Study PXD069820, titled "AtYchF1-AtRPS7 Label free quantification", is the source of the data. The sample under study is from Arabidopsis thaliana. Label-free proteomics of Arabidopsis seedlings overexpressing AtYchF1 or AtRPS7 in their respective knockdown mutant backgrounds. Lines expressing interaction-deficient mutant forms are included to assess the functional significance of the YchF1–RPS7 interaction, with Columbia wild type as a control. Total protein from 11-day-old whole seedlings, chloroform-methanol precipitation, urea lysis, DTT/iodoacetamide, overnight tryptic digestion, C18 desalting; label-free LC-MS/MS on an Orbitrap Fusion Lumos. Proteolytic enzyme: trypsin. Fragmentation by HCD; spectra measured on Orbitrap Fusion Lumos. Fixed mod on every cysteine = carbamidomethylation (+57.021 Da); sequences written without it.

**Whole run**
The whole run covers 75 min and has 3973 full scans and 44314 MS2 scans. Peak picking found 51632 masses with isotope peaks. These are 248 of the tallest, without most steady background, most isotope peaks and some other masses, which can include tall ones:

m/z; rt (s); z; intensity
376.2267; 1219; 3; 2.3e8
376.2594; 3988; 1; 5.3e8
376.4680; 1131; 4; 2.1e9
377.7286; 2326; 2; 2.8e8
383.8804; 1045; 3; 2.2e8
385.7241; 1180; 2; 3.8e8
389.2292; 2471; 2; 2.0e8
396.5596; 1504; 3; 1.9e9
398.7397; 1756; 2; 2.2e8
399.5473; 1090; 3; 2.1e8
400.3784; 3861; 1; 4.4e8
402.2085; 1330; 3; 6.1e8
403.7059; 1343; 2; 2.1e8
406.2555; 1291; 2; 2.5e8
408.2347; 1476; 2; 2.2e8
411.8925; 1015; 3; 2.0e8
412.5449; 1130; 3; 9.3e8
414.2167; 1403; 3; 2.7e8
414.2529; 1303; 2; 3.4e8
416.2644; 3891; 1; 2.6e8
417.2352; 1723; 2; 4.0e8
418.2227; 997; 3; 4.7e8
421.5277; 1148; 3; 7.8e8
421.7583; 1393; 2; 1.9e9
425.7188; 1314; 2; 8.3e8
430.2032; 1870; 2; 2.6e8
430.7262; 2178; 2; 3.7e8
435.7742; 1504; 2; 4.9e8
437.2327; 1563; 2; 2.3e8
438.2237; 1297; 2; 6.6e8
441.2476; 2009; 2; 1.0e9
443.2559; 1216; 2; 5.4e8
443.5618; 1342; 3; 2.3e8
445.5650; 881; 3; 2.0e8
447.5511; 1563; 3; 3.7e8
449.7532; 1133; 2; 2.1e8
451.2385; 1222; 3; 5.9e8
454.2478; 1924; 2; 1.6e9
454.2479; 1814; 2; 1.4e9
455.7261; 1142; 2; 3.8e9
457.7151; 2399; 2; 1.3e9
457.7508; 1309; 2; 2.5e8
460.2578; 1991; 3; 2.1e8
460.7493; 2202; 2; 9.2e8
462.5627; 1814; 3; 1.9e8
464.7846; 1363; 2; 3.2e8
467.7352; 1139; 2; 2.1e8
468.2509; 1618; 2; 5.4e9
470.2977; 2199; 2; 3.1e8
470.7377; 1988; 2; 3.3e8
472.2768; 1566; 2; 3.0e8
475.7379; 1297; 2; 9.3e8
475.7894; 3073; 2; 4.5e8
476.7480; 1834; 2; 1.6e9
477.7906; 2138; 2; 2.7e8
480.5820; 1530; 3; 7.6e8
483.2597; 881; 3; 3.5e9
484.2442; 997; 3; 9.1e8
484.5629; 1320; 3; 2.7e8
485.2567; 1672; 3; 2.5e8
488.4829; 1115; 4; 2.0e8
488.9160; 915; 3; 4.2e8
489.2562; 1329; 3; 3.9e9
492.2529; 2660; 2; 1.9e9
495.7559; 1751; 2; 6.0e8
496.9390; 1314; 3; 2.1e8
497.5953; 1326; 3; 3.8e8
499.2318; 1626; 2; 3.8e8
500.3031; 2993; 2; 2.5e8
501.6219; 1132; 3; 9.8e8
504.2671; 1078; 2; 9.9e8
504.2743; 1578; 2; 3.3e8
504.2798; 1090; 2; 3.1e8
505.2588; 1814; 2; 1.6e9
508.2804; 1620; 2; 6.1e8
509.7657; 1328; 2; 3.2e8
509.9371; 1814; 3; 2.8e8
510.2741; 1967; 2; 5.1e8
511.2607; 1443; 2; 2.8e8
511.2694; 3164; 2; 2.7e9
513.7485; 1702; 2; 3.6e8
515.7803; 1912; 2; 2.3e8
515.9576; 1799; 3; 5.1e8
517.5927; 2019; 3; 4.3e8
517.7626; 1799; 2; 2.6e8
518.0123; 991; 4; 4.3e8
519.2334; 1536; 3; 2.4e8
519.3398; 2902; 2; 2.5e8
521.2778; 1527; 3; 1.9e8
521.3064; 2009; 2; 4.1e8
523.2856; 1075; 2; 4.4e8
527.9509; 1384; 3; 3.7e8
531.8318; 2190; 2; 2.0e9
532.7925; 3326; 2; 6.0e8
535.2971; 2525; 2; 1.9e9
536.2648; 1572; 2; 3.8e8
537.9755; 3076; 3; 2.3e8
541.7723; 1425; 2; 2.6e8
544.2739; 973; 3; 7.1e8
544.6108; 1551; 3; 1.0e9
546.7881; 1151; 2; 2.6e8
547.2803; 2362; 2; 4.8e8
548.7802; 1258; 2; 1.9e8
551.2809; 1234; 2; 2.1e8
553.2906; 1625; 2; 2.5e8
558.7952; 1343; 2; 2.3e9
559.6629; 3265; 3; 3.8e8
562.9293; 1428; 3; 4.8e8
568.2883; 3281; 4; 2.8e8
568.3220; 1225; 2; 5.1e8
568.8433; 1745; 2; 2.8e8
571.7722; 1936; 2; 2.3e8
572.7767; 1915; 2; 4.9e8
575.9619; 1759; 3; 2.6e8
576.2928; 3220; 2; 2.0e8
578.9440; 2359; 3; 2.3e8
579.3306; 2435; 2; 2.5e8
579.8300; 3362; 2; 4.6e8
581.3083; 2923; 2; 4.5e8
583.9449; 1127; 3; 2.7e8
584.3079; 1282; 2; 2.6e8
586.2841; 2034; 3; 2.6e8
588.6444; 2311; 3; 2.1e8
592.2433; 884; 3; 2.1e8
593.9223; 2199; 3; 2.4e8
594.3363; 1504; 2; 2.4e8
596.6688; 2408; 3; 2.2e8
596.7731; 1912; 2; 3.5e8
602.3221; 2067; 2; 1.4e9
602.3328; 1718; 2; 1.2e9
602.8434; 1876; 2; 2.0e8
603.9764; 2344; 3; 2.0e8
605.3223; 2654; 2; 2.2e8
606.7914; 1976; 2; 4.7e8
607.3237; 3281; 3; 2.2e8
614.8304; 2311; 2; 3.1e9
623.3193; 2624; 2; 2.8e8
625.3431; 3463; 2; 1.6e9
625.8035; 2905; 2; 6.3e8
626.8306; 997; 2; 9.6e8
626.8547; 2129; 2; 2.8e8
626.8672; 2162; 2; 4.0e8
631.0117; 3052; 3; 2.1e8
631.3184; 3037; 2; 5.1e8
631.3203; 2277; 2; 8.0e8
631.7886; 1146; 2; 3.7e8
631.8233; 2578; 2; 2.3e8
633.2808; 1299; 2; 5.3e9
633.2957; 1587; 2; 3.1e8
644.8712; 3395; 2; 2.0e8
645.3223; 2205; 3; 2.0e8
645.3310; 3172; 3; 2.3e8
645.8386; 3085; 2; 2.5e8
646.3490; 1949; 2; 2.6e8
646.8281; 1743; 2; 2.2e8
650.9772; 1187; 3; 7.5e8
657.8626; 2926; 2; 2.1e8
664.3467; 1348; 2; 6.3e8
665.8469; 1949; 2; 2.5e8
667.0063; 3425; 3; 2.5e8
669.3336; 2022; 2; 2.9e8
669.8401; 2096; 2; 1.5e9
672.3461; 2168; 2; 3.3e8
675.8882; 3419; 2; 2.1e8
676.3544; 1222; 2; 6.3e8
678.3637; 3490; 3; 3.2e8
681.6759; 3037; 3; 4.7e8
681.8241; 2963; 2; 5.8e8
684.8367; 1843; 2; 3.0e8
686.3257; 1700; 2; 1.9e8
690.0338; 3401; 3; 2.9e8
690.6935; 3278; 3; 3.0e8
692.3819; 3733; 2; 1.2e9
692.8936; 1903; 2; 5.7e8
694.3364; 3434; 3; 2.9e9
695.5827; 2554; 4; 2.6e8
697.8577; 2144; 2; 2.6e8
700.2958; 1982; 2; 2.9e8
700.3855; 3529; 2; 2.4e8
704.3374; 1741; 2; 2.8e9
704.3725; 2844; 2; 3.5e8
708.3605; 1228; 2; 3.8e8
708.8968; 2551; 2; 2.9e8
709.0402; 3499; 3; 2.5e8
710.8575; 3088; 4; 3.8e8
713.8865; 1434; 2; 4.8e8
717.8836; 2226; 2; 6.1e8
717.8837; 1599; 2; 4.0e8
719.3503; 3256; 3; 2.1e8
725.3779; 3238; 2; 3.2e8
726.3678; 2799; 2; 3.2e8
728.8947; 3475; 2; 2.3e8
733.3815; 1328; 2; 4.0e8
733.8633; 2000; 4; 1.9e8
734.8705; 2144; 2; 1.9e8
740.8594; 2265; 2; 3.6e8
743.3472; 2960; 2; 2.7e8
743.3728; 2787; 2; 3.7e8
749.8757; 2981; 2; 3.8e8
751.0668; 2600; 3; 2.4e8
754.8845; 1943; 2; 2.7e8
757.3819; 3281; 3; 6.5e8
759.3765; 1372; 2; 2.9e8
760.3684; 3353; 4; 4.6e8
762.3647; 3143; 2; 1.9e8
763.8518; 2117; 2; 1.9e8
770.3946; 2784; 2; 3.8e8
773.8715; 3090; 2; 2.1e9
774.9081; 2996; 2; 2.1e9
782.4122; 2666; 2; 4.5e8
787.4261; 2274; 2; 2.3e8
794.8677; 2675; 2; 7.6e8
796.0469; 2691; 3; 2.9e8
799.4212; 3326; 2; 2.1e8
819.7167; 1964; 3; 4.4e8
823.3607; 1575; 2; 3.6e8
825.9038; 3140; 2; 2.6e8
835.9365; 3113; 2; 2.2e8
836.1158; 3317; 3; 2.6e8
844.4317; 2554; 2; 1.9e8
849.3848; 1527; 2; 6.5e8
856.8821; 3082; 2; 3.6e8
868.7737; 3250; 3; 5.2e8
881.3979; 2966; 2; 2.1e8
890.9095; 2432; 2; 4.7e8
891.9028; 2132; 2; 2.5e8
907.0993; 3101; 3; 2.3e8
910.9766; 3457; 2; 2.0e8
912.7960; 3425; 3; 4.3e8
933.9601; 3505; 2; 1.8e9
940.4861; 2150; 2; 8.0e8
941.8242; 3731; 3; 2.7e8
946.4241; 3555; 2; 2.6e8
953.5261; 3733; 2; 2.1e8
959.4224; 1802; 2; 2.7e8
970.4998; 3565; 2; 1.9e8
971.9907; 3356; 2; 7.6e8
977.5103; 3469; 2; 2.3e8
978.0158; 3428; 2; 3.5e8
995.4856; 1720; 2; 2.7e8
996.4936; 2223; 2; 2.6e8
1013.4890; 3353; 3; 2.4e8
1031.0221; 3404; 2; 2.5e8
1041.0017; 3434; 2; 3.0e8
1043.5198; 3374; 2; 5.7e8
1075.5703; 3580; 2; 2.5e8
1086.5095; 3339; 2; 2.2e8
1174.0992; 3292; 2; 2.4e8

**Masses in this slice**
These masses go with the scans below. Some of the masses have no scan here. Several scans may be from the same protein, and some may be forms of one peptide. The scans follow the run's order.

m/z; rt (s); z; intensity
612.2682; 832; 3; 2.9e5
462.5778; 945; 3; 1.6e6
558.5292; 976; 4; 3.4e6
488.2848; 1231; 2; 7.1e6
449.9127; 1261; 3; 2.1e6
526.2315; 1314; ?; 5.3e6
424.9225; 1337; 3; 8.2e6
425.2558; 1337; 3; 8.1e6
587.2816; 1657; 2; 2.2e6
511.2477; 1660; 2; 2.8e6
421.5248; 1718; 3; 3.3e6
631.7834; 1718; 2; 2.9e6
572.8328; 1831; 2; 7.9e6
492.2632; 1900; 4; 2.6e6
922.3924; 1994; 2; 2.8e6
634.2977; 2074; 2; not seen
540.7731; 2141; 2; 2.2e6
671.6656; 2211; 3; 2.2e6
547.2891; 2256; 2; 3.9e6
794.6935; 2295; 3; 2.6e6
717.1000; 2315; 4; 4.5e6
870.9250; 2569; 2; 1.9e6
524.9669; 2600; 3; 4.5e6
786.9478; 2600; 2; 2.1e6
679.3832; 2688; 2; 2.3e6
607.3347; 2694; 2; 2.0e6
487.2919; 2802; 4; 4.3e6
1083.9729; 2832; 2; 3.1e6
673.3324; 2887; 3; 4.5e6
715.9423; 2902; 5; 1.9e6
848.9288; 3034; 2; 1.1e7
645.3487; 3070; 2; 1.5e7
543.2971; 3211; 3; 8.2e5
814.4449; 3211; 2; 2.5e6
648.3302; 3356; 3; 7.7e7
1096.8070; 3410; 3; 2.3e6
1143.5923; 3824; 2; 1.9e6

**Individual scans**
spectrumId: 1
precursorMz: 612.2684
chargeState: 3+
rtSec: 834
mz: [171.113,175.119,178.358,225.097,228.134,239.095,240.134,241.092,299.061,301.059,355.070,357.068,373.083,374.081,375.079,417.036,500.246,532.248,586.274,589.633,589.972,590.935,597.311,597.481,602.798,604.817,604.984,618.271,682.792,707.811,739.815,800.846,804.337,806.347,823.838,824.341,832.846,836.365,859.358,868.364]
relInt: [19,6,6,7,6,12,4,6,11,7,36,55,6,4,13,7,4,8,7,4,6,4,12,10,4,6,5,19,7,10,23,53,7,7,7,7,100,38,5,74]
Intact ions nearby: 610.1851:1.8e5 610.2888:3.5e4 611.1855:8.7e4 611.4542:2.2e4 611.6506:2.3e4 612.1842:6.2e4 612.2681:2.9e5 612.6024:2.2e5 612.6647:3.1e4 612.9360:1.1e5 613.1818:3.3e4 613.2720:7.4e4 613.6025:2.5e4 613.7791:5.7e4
Peak assignments: y1 175.119; y6 806.347; y8++ 532.248; y10++ 618.271; y11++ 682.792; y12++ 739.815; y13++ 804.337; y14++ 832.846; y15++ 868.364; b2 171.113; b3 228.134; y8-CH4SO++ 500.246; y10-CH4SO++ 586.274; y12-CH4SO++ 707.811; y14-CH4SO++ 800.846; y14-H2O++ 823.838; y14-NH3++ 824.341; y15-CH4SO++ 836.365; y15-H2O++ 859.358; p-CH4SO+++ 590.935
Suggested sequence: VAGENEGDRTPEEM[+15.9949]ER - very strong

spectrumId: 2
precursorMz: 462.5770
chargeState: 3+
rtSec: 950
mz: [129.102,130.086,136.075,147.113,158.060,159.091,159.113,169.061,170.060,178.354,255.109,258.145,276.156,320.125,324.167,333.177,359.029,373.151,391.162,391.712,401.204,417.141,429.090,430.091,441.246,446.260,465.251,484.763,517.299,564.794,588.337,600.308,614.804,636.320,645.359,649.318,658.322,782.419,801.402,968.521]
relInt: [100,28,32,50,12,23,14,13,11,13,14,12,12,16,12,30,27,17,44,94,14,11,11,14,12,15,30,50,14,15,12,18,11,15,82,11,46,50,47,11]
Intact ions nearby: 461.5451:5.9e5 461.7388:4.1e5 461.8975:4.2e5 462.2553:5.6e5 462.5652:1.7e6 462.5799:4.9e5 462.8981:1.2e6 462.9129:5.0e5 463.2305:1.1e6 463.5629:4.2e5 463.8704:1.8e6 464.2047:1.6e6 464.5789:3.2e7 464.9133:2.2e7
Peak assignments: y1 147.113; y2 276.156; y7 801.402; y7++ 401.204; y8++ 465.251; y1-H2O 129.102; y1-NH3 130.086; y2-H2O 258.145; b6-NH3++ 333.177
Suggested sequence: EEVVKPEAEVEK - strong

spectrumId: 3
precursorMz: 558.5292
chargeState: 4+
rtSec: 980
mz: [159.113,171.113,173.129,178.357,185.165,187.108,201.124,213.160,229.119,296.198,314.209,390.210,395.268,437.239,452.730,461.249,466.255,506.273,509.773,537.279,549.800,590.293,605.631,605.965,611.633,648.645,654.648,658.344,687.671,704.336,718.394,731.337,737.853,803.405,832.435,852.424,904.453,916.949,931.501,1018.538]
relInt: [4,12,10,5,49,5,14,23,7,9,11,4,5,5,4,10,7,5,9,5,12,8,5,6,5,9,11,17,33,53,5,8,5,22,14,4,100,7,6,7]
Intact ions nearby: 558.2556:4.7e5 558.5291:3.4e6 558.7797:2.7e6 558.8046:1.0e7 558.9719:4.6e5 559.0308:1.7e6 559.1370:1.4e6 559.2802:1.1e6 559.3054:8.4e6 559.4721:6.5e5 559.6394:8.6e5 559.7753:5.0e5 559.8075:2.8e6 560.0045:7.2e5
Peak assignments: y6 658.344; y8++ 437.239; y13++ 737.853; y15++ 852.424; y16++ 916.949; y16+++ 611.633; y17+++ 654.648; y18+++ 687.671; b2 171.113
Suggested sequence: AVVEETKVEEDESKPEGVEK - strong
Apparently also in the isolation window: VITVNEAQSR, charge 2, m/z 558.80; its peaks: b2 213.160; b3 314.209; y3 390.210; y4 461.249; y5 590.293; y6 704.336; y7 803.405; y8 904.453

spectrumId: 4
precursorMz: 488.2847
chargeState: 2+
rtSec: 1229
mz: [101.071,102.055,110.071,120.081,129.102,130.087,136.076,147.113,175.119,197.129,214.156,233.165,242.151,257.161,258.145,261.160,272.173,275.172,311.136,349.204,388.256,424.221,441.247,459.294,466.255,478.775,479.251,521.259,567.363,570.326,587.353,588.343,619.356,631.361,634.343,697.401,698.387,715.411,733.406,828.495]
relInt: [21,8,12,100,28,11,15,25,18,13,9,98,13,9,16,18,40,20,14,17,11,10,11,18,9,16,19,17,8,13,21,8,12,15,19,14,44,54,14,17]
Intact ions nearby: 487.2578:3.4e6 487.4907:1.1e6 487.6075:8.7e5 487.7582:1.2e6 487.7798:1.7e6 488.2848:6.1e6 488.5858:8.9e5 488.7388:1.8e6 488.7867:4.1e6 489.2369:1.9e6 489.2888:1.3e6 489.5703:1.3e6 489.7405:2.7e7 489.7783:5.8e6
Peak assignments: y1 147.113; y2 275.172; y3 388.256; y4 459.294; y5 587.353; y6 715.411; y7 828.495; b2 261.160; y1-H2O 129.102; y1-NH3 130.087; y2-H2O 257.161; y2-NH3 258.145; y5-NH3 570.326; y6-NH3 698.387; a2 233.165; internal-LQ-CO 214.156; internal-LQ 242.151; internal-LQQA 441.247; Imm-Q 101.071; Imm-F 120.081
Suggested sequence: FLQQAIQK - very strong

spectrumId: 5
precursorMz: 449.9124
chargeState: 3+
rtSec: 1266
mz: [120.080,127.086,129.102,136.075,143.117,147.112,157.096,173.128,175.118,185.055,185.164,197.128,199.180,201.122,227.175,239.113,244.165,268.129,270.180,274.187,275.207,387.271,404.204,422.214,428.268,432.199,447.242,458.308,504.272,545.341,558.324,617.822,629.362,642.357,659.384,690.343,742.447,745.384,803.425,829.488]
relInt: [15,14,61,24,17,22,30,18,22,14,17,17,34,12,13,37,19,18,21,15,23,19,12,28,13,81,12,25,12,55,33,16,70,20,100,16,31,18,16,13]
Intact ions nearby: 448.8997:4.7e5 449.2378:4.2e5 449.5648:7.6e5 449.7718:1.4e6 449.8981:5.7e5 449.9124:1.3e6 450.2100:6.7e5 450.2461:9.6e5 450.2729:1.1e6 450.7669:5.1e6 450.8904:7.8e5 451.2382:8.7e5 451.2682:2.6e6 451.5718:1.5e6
Peak assignments: y1 147.112; y2 244.165; y11++ 617.822; b2 227.175; b8++ 447.242; y1-H2O 129.102; a2 199.180
Suggested sequence: ILNNHGLMPNPK - strong
Apparently also in the isolation window: AGLNSAIVR, charge 2, m/z 450.77; its peaks: y1 175.118; y2 274.187; y3 387.271; y4 458.308; y5 545.341; y6 659.384; y8 829.488

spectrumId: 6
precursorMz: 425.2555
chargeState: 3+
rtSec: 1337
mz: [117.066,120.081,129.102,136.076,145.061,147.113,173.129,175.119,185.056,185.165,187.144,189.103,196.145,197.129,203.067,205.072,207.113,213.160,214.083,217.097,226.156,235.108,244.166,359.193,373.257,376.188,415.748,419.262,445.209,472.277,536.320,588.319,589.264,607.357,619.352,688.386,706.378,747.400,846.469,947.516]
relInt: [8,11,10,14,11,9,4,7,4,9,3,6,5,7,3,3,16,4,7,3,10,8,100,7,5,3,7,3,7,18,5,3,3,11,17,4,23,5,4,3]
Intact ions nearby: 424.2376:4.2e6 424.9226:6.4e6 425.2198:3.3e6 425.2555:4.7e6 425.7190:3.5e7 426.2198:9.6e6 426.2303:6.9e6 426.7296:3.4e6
Peak assignments: y1 147.113; y4 419.262; y7 747.400; y8 846.469; y9 947.516; b2 213.160; y1-H2O 129.102; a2 185.165
Suggested sequence: IVLTVDNVSGKK at M+1 - strong

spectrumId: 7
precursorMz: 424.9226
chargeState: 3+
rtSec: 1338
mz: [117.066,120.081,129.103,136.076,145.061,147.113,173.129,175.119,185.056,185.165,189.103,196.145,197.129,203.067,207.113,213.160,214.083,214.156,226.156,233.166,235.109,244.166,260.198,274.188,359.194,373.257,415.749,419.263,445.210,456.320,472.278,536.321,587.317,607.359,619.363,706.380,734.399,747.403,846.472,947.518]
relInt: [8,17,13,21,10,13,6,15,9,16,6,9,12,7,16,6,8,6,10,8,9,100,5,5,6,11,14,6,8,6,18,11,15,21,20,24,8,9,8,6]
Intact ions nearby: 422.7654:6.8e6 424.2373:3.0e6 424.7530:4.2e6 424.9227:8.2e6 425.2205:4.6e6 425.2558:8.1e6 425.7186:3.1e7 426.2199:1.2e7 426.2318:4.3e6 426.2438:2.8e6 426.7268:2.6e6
Peak assignments: y1 147.113; y4 419.263; y7 747.403; y8 846.472; y9 947.518; b2 213.160; y1-H2O 129.103; a2 185.165
Suggested sequence: IVLTVDNVSGKK - strong

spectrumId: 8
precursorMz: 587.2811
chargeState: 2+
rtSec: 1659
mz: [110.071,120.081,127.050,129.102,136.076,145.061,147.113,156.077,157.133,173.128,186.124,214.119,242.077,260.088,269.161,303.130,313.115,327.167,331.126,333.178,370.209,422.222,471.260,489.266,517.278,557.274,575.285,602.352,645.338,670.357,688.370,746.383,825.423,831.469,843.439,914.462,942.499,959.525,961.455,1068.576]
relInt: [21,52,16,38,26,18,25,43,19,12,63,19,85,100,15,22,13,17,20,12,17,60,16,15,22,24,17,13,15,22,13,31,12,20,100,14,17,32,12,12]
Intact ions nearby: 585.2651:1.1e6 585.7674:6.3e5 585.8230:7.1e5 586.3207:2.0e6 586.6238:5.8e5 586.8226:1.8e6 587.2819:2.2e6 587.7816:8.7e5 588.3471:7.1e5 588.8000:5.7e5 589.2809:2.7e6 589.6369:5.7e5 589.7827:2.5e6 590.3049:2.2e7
Peak assignments: y1 156.077; y2 269.161; y3 370.209; y4 517.278; y5 645.338; y6 746.383; y7 843.439; y7++ 422.222; y8 914.462; b2 145.061; b3 260.088; b4 331.126; y7-H2O 825.423; b2-H2O 127.050; b3-H2O 242.077; b4-H2O 313.115; a4 303.130; internal-PTQ 327.167; internal-PTQFT 575.285; internal-PTQFTI 688.370; Imm-H 110.071; Imm-F 120.081
Suggested sequence: GSDAPTQFTIH - very strong

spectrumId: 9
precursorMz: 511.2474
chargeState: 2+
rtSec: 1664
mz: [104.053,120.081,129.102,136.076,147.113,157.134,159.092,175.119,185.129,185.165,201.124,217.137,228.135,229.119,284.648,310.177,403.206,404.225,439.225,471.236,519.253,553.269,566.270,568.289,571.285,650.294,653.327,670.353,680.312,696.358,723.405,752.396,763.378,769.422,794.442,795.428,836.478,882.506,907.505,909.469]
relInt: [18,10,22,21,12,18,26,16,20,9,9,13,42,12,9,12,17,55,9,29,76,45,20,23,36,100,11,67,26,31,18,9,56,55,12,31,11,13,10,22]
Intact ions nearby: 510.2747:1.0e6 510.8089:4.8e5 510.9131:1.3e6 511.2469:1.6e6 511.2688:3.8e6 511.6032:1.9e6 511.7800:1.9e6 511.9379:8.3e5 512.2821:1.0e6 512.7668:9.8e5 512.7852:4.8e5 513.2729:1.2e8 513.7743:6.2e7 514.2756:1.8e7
Peak assignments: no ion series assigned
Suggested sequence: no confident match
Part of the spectrum fits: KNNVDVVIMDTAGR, charge 3, m/z 511.27; its peaks: y1 175.119; y4 404.225; y5 519.253; b5 571.285; y6 650.294; b6 670.353; y7 763.378; b7 769.422; b8 882.506

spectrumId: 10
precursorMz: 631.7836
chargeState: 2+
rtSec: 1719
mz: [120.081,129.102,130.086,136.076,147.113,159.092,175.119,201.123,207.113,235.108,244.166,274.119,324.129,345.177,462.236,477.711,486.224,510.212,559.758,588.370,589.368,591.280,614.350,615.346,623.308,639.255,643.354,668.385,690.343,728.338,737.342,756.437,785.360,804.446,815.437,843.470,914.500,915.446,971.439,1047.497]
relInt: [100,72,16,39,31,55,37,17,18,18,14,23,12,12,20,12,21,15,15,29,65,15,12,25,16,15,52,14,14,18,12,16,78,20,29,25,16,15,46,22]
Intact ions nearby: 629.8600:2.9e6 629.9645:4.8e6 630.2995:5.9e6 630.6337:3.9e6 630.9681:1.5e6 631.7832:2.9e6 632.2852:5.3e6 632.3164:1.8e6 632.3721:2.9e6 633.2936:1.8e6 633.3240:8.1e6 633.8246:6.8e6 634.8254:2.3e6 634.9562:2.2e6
Peak assignments: y1 147.113; y3 462.236; y4 591.280; y5 728.338; y6 785.360; y7 971.439; y7++ 486.224; y8++ 559.758; y1-H2O 129.102; y1-NH3 130.086; y7-NH3++ 477.711; b3-H2O 274.119; internal-SF-CO 207.113; internal-SF 235.108; internal-GHE 324.129; internal-WGHE 510.212; Imm-F 120.081; Imm-W 159.092
Suggested sequence: GSFWGHEWEK - very strong

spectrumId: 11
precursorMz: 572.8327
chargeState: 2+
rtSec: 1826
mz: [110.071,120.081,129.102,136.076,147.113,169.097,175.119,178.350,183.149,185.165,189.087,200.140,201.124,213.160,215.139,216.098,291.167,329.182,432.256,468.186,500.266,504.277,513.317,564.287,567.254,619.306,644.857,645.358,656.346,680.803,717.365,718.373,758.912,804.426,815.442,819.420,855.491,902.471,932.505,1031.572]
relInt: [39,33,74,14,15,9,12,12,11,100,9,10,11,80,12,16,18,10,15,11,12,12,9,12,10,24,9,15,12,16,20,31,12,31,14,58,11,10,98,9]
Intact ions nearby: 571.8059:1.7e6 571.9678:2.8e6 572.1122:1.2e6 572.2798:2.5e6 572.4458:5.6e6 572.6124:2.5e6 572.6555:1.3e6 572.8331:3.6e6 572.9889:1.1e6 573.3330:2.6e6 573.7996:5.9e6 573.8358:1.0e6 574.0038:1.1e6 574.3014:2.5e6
Against scan 7, this peptide measures about 128.10 Da lighter. The peaks in common include scan 7's b2 and y1. Shifted by that mass: that scan's y4 to 291.167 (y3 here), y7 to 619.306 (y6 here), y8 to 718.373 (y7 here), y9 to 819.420 (y8 here).
Peak assignments: y1 147.113; y3 291.167; y5 504.277; y6 619.306; y7 718.373; y8 819.420; y9 932.505; y10 1031.572; b2 213.160; y1-H2O 129.102; a2 185.165; internal-TV 201.124; internal-LT 215.139
Suggested sequence: IVLTVDNVSGK - very strong
Apparently also in the isolation window: SENHVFADAIGHHIQNVVVHEGEHDSHGSIR, charge 6, m/z 572.11; its peaks: y1 175.119; y4 432.256; b4 468.186; b5 567.254; y6 656.346

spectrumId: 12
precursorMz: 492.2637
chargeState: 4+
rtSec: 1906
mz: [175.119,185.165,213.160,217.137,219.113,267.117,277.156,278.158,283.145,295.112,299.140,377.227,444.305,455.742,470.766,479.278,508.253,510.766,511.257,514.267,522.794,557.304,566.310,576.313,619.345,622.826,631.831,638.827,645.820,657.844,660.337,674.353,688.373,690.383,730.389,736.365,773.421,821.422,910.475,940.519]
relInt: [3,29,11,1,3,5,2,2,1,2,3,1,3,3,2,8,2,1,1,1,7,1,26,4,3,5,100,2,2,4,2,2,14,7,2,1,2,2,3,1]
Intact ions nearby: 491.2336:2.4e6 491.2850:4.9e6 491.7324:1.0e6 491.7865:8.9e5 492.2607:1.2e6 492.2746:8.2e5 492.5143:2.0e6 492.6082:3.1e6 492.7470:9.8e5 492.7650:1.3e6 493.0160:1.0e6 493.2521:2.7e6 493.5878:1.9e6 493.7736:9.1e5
Peak assignments: y11++ 645.820; b16++ 910.475
Suggested sequence: LNVHLVPHSHDDVGWLK - weak; or INVHLVPHSHDDVGWLK - very weak
The I/L forms fit the peaks equally well.

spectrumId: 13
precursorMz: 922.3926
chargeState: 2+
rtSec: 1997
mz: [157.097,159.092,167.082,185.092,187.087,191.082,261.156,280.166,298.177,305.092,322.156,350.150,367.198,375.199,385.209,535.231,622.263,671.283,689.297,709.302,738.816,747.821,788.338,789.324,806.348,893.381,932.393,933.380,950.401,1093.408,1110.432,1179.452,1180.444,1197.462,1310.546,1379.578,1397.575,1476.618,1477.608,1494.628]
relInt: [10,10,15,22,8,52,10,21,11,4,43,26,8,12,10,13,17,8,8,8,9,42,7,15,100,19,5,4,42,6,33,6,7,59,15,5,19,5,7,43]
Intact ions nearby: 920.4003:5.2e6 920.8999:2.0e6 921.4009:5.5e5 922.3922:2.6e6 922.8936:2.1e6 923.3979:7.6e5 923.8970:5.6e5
Peak assignments: y3 261.156; y4 375.199; y5 535.231; y6 622.263; y8 806.348; y9 893.381; y10 950.401; y11 1110.432; y12 1197.462; y13 1310.546; y14 1397.575; y15 1494.628; y15++ 747.821; b2 350.150; y8-H2O 788.338; y8-NH3 789.324; y10-H2O 932.393; y11-NH3 1093.408; y12-H2O 1179.452; y12-NH3 1180.444; y14-H2O 1379.578; y15-H2O 1476.618; y15-NH3 1477.608; y15-H2O++ 738.816; a2 322.156; internal-PS-CO 157.097; internal-PS-H2O 167.082; internal-PS 185.092; internal-PSL-H2O 280.166; internal-PSL 298.177; internal-SCG 305.092; internal-PSLS 385.209; Imm-W 159.092
Suggested sequence: YWPSLSCGSPSSCNGGK - very strong

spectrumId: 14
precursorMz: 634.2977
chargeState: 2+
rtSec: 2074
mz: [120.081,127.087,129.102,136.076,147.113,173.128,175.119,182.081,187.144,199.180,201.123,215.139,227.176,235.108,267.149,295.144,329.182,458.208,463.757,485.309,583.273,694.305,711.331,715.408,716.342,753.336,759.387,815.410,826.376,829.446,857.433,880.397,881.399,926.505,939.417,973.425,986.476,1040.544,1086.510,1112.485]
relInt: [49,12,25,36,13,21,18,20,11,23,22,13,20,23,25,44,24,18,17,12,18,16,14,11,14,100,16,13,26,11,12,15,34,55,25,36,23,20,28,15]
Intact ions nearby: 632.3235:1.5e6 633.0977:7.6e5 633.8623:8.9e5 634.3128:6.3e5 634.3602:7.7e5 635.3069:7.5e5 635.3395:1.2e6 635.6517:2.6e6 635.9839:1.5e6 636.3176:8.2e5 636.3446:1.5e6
Peak assignments: y1 175.119; y6 753.336; y7 939.417; b2 201.123; b3 329.182; a2 173.128; Imm-Y 136.076
Suggested sequence: SLQWPGTYCR - moderate

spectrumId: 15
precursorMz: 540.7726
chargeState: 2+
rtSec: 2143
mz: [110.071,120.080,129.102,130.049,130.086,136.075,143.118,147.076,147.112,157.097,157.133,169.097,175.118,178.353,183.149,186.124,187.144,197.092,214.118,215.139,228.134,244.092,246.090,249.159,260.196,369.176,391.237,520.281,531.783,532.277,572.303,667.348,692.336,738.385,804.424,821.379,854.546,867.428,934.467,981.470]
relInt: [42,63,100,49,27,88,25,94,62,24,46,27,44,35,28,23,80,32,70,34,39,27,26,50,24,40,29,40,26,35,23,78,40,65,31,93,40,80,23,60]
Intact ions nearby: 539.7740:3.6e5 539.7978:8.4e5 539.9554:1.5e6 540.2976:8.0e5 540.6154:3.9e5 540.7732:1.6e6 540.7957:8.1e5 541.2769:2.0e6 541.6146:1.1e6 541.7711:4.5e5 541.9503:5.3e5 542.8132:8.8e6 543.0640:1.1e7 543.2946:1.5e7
Peak assignments: y1 147.112; y2 260.196; y3 391.237; y4 520.281; y5 667.348; y6 738.385; y7 867.428; y8 981.470; b2 214.118; y1-H2O 129.102; y1-NH3 130.086; b2-NH3 197.092; a2 186.124; Imm-F 120.080
Suggested sequence: VNEAFEMLK - very strong

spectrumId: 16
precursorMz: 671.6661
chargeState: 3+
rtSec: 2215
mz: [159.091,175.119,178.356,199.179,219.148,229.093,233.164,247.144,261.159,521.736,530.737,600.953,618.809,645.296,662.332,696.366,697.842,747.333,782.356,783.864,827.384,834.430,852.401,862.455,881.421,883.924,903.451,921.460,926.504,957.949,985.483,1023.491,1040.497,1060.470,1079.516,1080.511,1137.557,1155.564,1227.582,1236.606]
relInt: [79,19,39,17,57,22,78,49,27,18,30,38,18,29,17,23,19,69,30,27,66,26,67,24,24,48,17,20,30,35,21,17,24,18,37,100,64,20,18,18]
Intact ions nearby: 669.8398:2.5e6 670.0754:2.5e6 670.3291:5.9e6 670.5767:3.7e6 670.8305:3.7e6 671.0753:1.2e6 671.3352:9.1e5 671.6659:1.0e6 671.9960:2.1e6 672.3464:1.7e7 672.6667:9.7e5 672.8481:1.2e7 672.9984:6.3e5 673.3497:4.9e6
Peak assignments: y1 175.119; y5 645.296; y6 782.356; y7 881.421; y11 1236.606; y11++ 618.809; y13++ 697.842; y15++ 783.864; y16++ 827.384; y17++ 883.924; b2 247.144; a2 219.148
Suggested sequence: VFLSGDSAGANIVHHMAMR - very strong

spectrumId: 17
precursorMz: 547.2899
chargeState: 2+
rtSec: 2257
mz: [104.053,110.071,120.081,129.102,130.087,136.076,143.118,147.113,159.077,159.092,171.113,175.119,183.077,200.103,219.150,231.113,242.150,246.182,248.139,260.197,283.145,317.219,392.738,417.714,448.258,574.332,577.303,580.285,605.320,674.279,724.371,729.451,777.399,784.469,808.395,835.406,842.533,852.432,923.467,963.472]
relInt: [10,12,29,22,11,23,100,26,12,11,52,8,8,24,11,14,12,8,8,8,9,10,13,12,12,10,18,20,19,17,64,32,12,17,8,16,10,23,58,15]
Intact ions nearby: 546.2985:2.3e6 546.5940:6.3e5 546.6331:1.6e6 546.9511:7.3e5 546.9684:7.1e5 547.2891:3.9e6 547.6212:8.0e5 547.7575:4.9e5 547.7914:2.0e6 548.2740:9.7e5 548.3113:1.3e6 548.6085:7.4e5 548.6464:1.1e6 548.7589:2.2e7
Peak assignments: y1 147.113; y2 246.182; y3 317.219; y4 448.258; y5 577.303; y6 724.371; y7 852.432; y8 923.467; b2 171.113; b3 242.150; y1-H2O 129.102; y1-NH3 130.087; y7-NH3 835.406; y7-H2O++ 417.714; a2 143.118; internal-AQ 200.103; Imm-M 104.053; Imm-F 120.081
Suggested sequence: GIAQFEMAVK - very strong

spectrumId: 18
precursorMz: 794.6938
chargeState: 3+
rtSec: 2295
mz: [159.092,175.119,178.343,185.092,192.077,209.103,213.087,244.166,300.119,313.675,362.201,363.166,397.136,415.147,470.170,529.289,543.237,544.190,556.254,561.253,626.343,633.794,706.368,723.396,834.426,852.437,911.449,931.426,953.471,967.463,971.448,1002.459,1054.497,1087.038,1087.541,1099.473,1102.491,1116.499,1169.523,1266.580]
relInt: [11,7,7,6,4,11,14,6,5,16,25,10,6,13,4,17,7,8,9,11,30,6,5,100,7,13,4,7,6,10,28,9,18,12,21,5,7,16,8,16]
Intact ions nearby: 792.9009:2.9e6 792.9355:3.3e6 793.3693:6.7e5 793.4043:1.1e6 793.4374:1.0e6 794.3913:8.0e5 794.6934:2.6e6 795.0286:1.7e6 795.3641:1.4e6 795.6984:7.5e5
Peak assignments: y1 175.119; y4 529.289; y5 626.343; y5++ 313.675; y6 723.396; y6++ 362.201; y7 852.437; y8 967.463; y9 1054.497; y10 1169.523; y11 1266.580; y11++ 633.794; b5 561.253; b8 931.426; b9 1002.459; b10 1116.499; y6-NH3 706.368; y7-H2O 834.426; b5-H2O 543.237; b10-NH3 1099.473; internal-PS 185.092; internal-PD 213.087; internal-PDS 300.119; internal-PDSD 415.147; internal-PDSDE 544.190; internal-PSWAN 556.254; Imm-W 159.092
Suggested sequence: SKESEPSWANPDSDEPPPWAR - very strong

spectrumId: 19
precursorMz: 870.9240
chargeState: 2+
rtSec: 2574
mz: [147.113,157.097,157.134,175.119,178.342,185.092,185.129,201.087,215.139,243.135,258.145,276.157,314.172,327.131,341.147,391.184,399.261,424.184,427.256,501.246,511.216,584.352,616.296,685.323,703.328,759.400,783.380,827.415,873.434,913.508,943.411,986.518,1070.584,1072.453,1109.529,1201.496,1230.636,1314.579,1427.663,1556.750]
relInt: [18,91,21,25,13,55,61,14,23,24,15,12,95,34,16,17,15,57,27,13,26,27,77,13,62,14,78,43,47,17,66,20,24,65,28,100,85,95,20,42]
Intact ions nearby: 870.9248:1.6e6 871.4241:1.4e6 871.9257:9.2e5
Peak assignments: y1 175.119; y3 501.246; y6 783.380; y7 943.411; y8 1072.453; y9 1201.496; y10 1314.579; y11 1427.663; b2 185.129; b3 314.172; b4 427.256; a2 157.134; a4 399.261; internal-AE 201.087; internal-EI-CO 215.139; internal-EI 243.135
Suggested sequence: LAEILEECPGQYYR - strong

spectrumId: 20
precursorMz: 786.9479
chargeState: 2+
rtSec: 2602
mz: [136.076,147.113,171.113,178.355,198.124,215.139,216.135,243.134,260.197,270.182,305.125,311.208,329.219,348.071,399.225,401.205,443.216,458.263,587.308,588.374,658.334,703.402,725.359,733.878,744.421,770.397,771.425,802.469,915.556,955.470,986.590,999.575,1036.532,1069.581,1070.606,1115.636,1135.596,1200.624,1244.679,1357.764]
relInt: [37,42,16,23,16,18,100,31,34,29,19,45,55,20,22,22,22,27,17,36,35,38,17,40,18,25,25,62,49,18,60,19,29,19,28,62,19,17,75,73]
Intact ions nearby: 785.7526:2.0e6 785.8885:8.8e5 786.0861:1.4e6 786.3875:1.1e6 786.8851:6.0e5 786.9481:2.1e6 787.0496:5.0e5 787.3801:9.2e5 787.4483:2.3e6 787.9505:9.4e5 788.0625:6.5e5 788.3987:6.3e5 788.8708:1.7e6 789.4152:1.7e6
Peak assignments: y1 147.113; y2 260.197; y5 588.374; y6 703.402; y7 802.469; y8 915.556; y9 986.590; y10 1115.636; y11 1244.679; y12 1357.764; b2 216.135; b3 329.219; b4 458.263; b5 587.308; b7 771.425; b11 1200.624; b2-H2O 198.124; b3-H2O 311.208; internal-TL 215.139; internal-LE 243.134; internal-AIVD 399.225; internal-LEEA 443.216
Suggested sequence: SKLEEAIVDNTLLK - very strong

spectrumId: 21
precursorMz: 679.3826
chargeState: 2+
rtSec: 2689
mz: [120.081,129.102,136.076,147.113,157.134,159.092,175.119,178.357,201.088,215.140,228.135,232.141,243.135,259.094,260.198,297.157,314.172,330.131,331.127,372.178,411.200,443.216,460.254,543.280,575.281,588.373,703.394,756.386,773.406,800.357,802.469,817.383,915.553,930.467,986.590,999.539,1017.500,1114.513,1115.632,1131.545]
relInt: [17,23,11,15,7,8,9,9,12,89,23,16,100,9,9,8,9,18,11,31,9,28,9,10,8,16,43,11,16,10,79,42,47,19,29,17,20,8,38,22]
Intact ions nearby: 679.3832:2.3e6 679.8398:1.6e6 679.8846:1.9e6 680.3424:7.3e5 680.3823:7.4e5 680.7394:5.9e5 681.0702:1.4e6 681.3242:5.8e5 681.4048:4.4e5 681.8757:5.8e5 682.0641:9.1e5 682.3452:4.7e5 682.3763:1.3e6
Relative to scan 20, this peptide measures about 215.13 Da lighter. Recurring here: that scan's y1, y2, y5, y6, y7, y8, y9 and y10. Moved by the same mass: that scan's b4 to 243.135 (b2 here), b5 to 372.178 (b3 here).
Peak assignments: y1 147.113; y2 260.198; y5 588.373; y6 703.394; y7 802.469; y8 915.553; y9 986.590; y10 1115.632; b2 243.135; b3 372.178; b4 443.216; y1-H2O 129.102; a2 215.140; internal-EA 201.088; internal-EE 259.094; internal-EAI 314.172; internal-EEA 330.131; internal-DNT 331.127
Suggested sequence: LEEAIVDNTLLK - very strong

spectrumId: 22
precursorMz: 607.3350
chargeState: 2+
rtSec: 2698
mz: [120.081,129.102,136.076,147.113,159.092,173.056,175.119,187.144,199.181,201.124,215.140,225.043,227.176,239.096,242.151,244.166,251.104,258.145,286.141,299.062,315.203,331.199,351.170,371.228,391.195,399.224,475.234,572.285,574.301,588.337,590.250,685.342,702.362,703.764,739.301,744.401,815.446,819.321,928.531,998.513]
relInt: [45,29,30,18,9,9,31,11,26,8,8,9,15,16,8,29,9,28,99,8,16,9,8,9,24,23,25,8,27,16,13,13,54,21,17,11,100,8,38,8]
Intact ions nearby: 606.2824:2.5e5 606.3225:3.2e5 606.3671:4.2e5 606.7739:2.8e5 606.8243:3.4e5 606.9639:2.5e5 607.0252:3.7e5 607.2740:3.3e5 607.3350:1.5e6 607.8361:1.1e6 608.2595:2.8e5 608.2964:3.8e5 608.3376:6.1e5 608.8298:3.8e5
Peak assignments: y1 147.113; y2 244.166; y3 315.203; y4 475.234; y5 574.301; y6 702.362; y7 815.446; y8 928.531; b2 173.056; b3 286.141; b4 399.224; y1-H2O 129.102; y6-NH3 685.342; a3 258.145; a4 371.228; internal-LI-CO 199.181; internal-LI 227.176; internal-LQ 242.151
Suggested sequence: DGLILQVCAPK - very strong

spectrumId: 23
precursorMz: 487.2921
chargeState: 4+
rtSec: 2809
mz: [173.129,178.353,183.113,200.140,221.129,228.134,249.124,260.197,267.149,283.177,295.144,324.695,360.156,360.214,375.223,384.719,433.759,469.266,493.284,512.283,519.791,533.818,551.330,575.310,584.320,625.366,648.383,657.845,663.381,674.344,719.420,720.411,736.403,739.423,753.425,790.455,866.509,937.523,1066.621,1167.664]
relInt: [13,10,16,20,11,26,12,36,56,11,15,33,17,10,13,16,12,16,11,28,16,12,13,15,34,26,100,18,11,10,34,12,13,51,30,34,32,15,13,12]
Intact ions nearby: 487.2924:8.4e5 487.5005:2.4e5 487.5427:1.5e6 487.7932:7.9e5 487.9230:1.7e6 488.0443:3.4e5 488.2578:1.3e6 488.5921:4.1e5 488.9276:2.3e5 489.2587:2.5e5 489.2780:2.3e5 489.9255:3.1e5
Peak assignments: y2 260.197; y3 375.223; y4 512.283; y5 625.366; y6 753.425; y7 866.509; y7++ 433.759; y9 1066.621; y9++ 533.818; y10 1167.664; y14++ 739.423; y14+++ 493.284; b2 228.134; y6-NH3 736.403; b7-NH3 663.381; a2 200.140; internal-KPG 283.177
Suggested sequence: LNLKPGGVTSLLQIHDLK - very strong
Apparently also in the isolation window: FFETFAAPFTKR, charge 3, m/z 487.92; its peaks: b2 295.144; y4 551.330; y5 648.383; y6 719.420; y7 790.455; y8 937.523

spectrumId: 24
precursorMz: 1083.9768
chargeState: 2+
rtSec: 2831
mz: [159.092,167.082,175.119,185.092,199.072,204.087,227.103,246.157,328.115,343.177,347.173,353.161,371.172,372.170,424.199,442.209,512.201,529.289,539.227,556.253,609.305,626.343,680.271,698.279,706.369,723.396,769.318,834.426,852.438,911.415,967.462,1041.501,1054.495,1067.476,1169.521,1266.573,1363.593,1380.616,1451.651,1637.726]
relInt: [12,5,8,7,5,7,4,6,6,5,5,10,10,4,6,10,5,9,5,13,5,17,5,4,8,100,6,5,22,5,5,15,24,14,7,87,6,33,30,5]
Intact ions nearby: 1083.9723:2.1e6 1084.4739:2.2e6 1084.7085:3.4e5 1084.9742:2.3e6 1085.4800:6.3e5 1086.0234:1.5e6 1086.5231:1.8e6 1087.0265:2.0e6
Compared with scan 18, this peptide measures about 215.12 Da lighter. Shared peaks include scan 18's y4, y5, y6, y7, y8, y9, y10 and y11.
Peak assignments: y1 175.119; y2 246.157; y4 529.289; y5 626.343; y6 723.396; y7 852.438; y8 967.462; y9 1054.495; y10 1169.521; y11 1266.573; y12 1380.616; y13 1451.651; y14 1637.726; y16++ 911.415; y6-NH3 706.369; y7-H2O 834.426; y12-NH3 1363.593; b2-H2O 199.072; b3-H2O 328.115; b5-H2O 512.201; b6-H2O 698.279; b7-H2O 769.318; internal-PS-H2O 167.082; internal-PS 185.092; internal-EP 227.103; internal-PSW-H2O 353.161; internal-PSW 371.172; internal-WAN 372.170; internal-PSWA 442.209; internal-PSWAN 556.253; Imm-W 159.092
Suggested sequence: ESEPSWANPDSDEPPPWAR - very strong

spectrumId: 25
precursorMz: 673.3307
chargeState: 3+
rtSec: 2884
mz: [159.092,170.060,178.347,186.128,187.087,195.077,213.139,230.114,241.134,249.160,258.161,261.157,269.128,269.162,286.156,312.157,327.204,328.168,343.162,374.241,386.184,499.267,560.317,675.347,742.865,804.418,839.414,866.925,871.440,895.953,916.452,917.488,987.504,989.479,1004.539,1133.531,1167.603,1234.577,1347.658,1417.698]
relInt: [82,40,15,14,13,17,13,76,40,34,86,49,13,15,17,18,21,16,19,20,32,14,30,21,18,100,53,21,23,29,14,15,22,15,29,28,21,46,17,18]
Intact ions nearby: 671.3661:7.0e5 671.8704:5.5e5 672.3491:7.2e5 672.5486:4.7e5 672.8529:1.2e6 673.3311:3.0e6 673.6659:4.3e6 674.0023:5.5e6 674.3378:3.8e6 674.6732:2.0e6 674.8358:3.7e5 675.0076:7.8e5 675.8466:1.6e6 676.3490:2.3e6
Peak assignments: y2 261.157; y3 374.241; y4 560.317; y5 675.347; y8 989.479; y10 1133.531; y11 1234.577; y12 1347.658; y13++ 742.865; y15++ 866.925; y16++ 916.452; b2 286.156; a2 258.161; internal-FTH 386.184; internal-FTHI 499.267; Imm-W 159.092
Suggested sequence: WVFTHITGSGQEDWLNK - very strong
Apparently also in the isolation window: TQLPYSYYSLPFCRPK, charge 3, m/z 674.01; its peaks: b2 230.114; y6 804.418; y8 1004.539; y9 1167.603; y11 1417.698

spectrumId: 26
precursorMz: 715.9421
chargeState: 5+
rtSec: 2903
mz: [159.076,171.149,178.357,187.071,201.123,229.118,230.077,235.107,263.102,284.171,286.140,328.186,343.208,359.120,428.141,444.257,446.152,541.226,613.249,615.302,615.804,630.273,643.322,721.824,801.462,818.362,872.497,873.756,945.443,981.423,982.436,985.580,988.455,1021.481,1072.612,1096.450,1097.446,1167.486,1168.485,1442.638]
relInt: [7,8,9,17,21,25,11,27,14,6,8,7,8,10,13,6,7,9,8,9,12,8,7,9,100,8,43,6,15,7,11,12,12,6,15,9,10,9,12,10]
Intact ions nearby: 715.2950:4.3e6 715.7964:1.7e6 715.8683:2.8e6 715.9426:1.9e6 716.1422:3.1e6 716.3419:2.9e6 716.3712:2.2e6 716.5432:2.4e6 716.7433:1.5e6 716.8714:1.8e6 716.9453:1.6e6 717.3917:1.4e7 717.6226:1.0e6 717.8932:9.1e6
Peak assignments: y2 284.171; y5 643.322; y12 1442.638; y12++ 721.824; y24+++ 945.443; y25+++ 988.455; b2 187.071; b3 286.140; b27+++ 1021.481; a2 159.076
Suggested sequence: GEVEVVESEGEDHVFHLLKPECDNAIEVMHK - strong
Apparently also in the isolation window: DNESLAPIFTPAR, charge 2, m/z 715.87; its peaks: b2 230.077; y3 343.208; b3 359.120; y4 444.257; b4 446.152; b6 630.273; y7 801.462; y8 872.497; y9 985.580; y10 1072.612

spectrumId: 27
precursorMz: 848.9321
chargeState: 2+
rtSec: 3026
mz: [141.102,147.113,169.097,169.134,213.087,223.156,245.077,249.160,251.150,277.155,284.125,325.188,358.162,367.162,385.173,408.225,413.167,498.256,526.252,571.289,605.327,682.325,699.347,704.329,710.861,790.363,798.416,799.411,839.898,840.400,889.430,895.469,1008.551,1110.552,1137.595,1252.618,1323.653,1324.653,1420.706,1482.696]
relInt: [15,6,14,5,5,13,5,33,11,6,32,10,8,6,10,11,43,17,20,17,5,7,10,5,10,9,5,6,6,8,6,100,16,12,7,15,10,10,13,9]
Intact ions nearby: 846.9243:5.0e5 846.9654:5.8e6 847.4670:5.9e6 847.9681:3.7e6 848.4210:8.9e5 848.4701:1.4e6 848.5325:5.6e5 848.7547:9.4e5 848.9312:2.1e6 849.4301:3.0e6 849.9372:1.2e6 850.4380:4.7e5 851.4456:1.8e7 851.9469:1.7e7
Peak assignments: y1 147.113; y4 408.225; y5 571.289; y6 699.347; y7 798.416; y8 895.469; y9 1008.551; y10 1137.595; y11 1252.618; y12 1323.653; y13 1420.706; y13++ 710.861; b2 277.155; y6-NH3 682.325; a2 249.160; internal-PA-CO 141.102; internal-PA 169.097; internal-DE 245.077; internal-PAD 284.125; internal-PVQ 325.188; internal-DEL 358.162; internal-PADE 413.167; internal-PADEL 526.252; y12 13C 1324.653
Suggested sequence: YIPADELPVQYGGFK - very strong

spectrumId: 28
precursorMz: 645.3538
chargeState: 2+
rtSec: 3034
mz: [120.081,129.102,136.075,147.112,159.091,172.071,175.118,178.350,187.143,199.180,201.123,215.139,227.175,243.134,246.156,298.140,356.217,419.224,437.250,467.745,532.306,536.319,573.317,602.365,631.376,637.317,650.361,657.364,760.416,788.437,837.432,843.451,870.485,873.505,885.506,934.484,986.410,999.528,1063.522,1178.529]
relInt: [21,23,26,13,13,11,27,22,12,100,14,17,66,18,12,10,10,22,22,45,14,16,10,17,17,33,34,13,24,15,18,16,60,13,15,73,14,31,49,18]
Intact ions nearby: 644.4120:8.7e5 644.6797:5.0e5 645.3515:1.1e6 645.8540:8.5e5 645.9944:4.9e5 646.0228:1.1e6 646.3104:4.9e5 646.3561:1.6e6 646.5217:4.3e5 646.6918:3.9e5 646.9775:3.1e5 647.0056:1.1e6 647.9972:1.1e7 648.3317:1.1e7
Peak assignments: y1 175.118; y2 246.156; y5 637.317; y7 837.432; y8 934.484; y8++ 467.745; y9 1063.522; b2 227.175; b3 356.217; y5-CH4SO 573.317; y8-CH4SO 870.485; y9-CH4SO 999.528; a2 199.180; internal-SL 201.123; internal-IE-CO 215.139; internal-IE 243.134
Suggested sequence: IIEPSLM[+15.9949]MLAR - weak; or IIEPSLMM[+15.9949]LAR - weak
Positional isomers that this scan does not fully resolve.

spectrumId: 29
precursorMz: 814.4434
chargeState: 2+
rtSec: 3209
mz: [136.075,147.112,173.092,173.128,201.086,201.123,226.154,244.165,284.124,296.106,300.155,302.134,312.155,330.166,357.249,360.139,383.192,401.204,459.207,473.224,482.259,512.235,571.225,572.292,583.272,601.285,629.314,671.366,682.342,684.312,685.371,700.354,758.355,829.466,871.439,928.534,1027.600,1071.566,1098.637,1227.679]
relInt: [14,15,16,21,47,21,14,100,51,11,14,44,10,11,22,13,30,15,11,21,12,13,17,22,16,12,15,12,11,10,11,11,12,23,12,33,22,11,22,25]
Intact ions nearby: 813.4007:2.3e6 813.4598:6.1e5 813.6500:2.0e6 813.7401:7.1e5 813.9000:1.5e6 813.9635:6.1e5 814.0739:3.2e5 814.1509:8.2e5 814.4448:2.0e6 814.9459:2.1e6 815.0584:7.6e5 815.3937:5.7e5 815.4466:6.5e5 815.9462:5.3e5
Peak assignments: y1 147.112; y2 244.165; y3 357.249; y7 829.466; y8 928.534; y9 1027.600; y10 1098.637; y11 1227.679; b2 201.086; b3 302.134; b4 401.204; b6 601.285; b7 700.354; y2-H2O 226.154; b3-H2O 284.124; b4-H2O 383.192; b5-H2O 512.235; b6-H2O 583.272; b7-H2O 682.342; a2 173.092; internal-TV-CO 173.128; internal-TV 201.123; internal-VEA 300.155; internal-ETV-H2O 312.155; internal-ETV 330.166; internal-TEE 360.139; internal-ETVE 459.207; internal-TEEI 473.224
Suggested sequence: AETVEAVVTEEIIPK - very strong

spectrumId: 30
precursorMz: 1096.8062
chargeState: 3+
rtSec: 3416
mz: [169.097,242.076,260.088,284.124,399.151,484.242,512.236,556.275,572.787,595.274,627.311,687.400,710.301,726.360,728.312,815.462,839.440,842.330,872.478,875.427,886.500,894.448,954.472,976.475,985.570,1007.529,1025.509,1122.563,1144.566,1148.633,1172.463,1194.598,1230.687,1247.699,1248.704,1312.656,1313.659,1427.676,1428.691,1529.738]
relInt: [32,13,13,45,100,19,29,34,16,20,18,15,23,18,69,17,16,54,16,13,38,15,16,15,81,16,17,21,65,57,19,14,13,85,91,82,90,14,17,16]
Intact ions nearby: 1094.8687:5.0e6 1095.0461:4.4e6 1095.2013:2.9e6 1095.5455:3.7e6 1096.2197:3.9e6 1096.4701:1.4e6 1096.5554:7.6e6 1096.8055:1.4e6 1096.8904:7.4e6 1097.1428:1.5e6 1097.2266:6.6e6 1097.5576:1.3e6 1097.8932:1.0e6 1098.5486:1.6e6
Peak assignments: y6 842.330; y9 1172.463; b3 260.088; b3-H2O 242.076
Suggested sequence: GSDAPTQFTIHGLWPDYNDGSWPSCCYR at M+1 - weak

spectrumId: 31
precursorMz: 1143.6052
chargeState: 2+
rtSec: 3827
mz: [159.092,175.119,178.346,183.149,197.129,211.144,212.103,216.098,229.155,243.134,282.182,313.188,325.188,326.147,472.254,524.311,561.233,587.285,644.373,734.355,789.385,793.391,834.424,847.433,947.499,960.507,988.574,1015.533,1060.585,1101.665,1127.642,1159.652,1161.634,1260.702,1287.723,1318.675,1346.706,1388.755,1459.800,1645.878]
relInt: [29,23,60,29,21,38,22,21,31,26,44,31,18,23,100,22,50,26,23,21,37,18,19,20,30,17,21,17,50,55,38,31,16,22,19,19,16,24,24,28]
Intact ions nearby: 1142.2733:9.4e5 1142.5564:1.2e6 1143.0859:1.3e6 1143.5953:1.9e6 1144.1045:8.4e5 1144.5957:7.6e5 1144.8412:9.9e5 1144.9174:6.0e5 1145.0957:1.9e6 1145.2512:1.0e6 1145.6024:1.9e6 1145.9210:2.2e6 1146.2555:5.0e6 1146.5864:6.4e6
Peak assignments: y4 472.254; y5 587.285; y6 734.355; y7 847.433; y8 960.507; b2 243.134; b5 524.311
Suggested sequence: ELPLALNAFEEVLLFDPNNK - strong

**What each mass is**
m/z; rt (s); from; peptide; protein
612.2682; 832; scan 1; VAGENEGDRTPEEM[+15.9949]ER; Large ribosomal subunit protein uL1c (A0A654F199)
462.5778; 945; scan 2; EEVVKPEAEVEK; PATL4
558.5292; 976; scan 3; AVVEETKVEEDESKPEGVEK; PATL4
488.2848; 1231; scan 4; FLQQAIQK; PYG7
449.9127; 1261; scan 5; ILNNHGLMPNPK; Large ribosomal subunit protein uL1c (A0A654F199)
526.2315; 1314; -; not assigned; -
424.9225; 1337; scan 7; IVLTVDNVSGKK; PATL4
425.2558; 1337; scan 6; IVLTVDNVSGKK at M+1; PATL4
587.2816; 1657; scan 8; GSDAPTQFTIH; RNS2
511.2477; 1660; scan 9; not assigned; -
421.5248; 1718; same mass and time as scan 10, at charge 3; GSFWGHEWEK; RNS2
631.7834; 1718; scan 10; GSFWGHEWEK; RNS2
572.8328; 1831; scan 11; IVLTVDNVSGK; PATL4
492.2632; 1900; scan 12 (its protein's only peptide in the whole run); LNVHLVPHSHDDVGWLK (only a guess); Alpha-mannosidase (A0A7G2FK63) (or a close relative), if the peptide is right (rests on one peptide)
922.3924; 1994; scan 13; YWPSLSCGSPSSCNGGK; RNS2
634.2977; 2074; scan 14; SLQWPGTYCR (uncertain); RNS2, if the peptide is right
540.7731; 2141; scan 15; VNEAFEMLK; PATL4
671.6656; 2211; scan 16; VFLSGDSAGANIVHHMAMR; CXE12
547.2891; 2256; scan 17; GIAQFEMAVK; PYG7
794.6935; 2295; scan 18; SKESEPSWANPDSDEPPPWAR; Transmembrane protein (A0A5S9XJV4)
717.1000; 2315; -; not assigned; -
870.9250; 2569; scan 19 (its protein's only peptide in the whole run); LAEILEECPGQYYR; hypothetical protein (A0A7G2EDV1) (rests on one peptide)
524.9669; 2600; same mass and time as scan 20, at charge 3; SKLEEAIVDNTLLK; PATL4
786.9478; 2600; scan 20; SKLEEAIVDNTLLK; PATL4
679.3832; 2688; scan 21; LEEAIVDNTLLK; PATL4
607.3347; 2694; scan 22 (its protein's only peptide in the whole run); DGLILQVCAPK; At5g19240 (rests on one peptide)
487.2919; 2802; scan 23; LNLKPGGVTSLLQIHDLK; PATL4
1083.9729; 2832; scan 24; ESEPSWANPDSDEPPPWAR; Transmembrane protein (A0A5S9XJV4)
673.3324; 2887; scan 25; WVFTHITGSGQEDWLNK; CXE12
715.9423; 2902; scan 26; GEVEVVESEGEDHVFHLLKPECDNAIEVMHK; CXE12
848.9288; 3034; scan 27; YIPADELPVQYGGFK; PATL4
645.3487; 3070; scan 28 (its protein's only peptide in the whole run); IIEPSLM[+15.9949]MLAR (site uncertain); RPL40A (rests on one peptide)
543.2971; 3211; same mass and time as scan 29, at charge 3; AETVEAVVTEEIIPK; PATL4
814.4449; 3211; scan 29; AETVEAVVTEEIIPK; PATL4
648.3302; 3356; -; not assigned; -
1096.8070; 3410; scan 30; GSDAPTQFTIHGLWPDYNDGSWPSCCYR at M+1 (uncertain); RNS2, if the peptide is right
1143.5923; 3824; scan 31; ELPLALNAFEEVLLFDPNNK; PYG7

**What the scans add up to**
- Scans 1 and 5: 2 peptides of Large ribosomal subunit protein uL1c (AN1_LOCUS10774, A0A654F199). These scans cover residues 129-144 and 300-311 of its 417 residues.
- Scans 2, 3, 6, 7, 11, 15, 20, 21, 23, 27 and 29: 10 peptides of Patellin-4 (PATL4, Q94C59). These scans cover residues 31-50, 77-90, 104-115, 142-156, 234-242, 318-335, 410-424 and 514-525 of its 540 residues.
- Scans 4, 17 and 31: 3 peptides of Tetratricopeptide repeat domain-containing protein PYG7, chloroplastic (PYG7, B9DHG0). These scans cover residues 190-197, 225-234 and 255-274 of its 301 residues.
- Scans 8, 10 and 13: 3 peptides of Ribonuclease 2 (RNS2, P42814). These scans cover residues 61-71 and 106-132 of its 259 residues. Scans 14 and 30 may belong here too.
- Scans 16, 25 and 26: 3 peptides of Probable carboxylesterase 12 (CXE12, Q9SMN0). These scans cover residues 133-149, 156-174 and 285-315 of its 324 residues.
- Scans 18 and 24: 2 peptides of Transmembrane protein (C24_LOCUS15394, A0A5S9XJV4). These scans cover residues 67-87 of its 181 residues.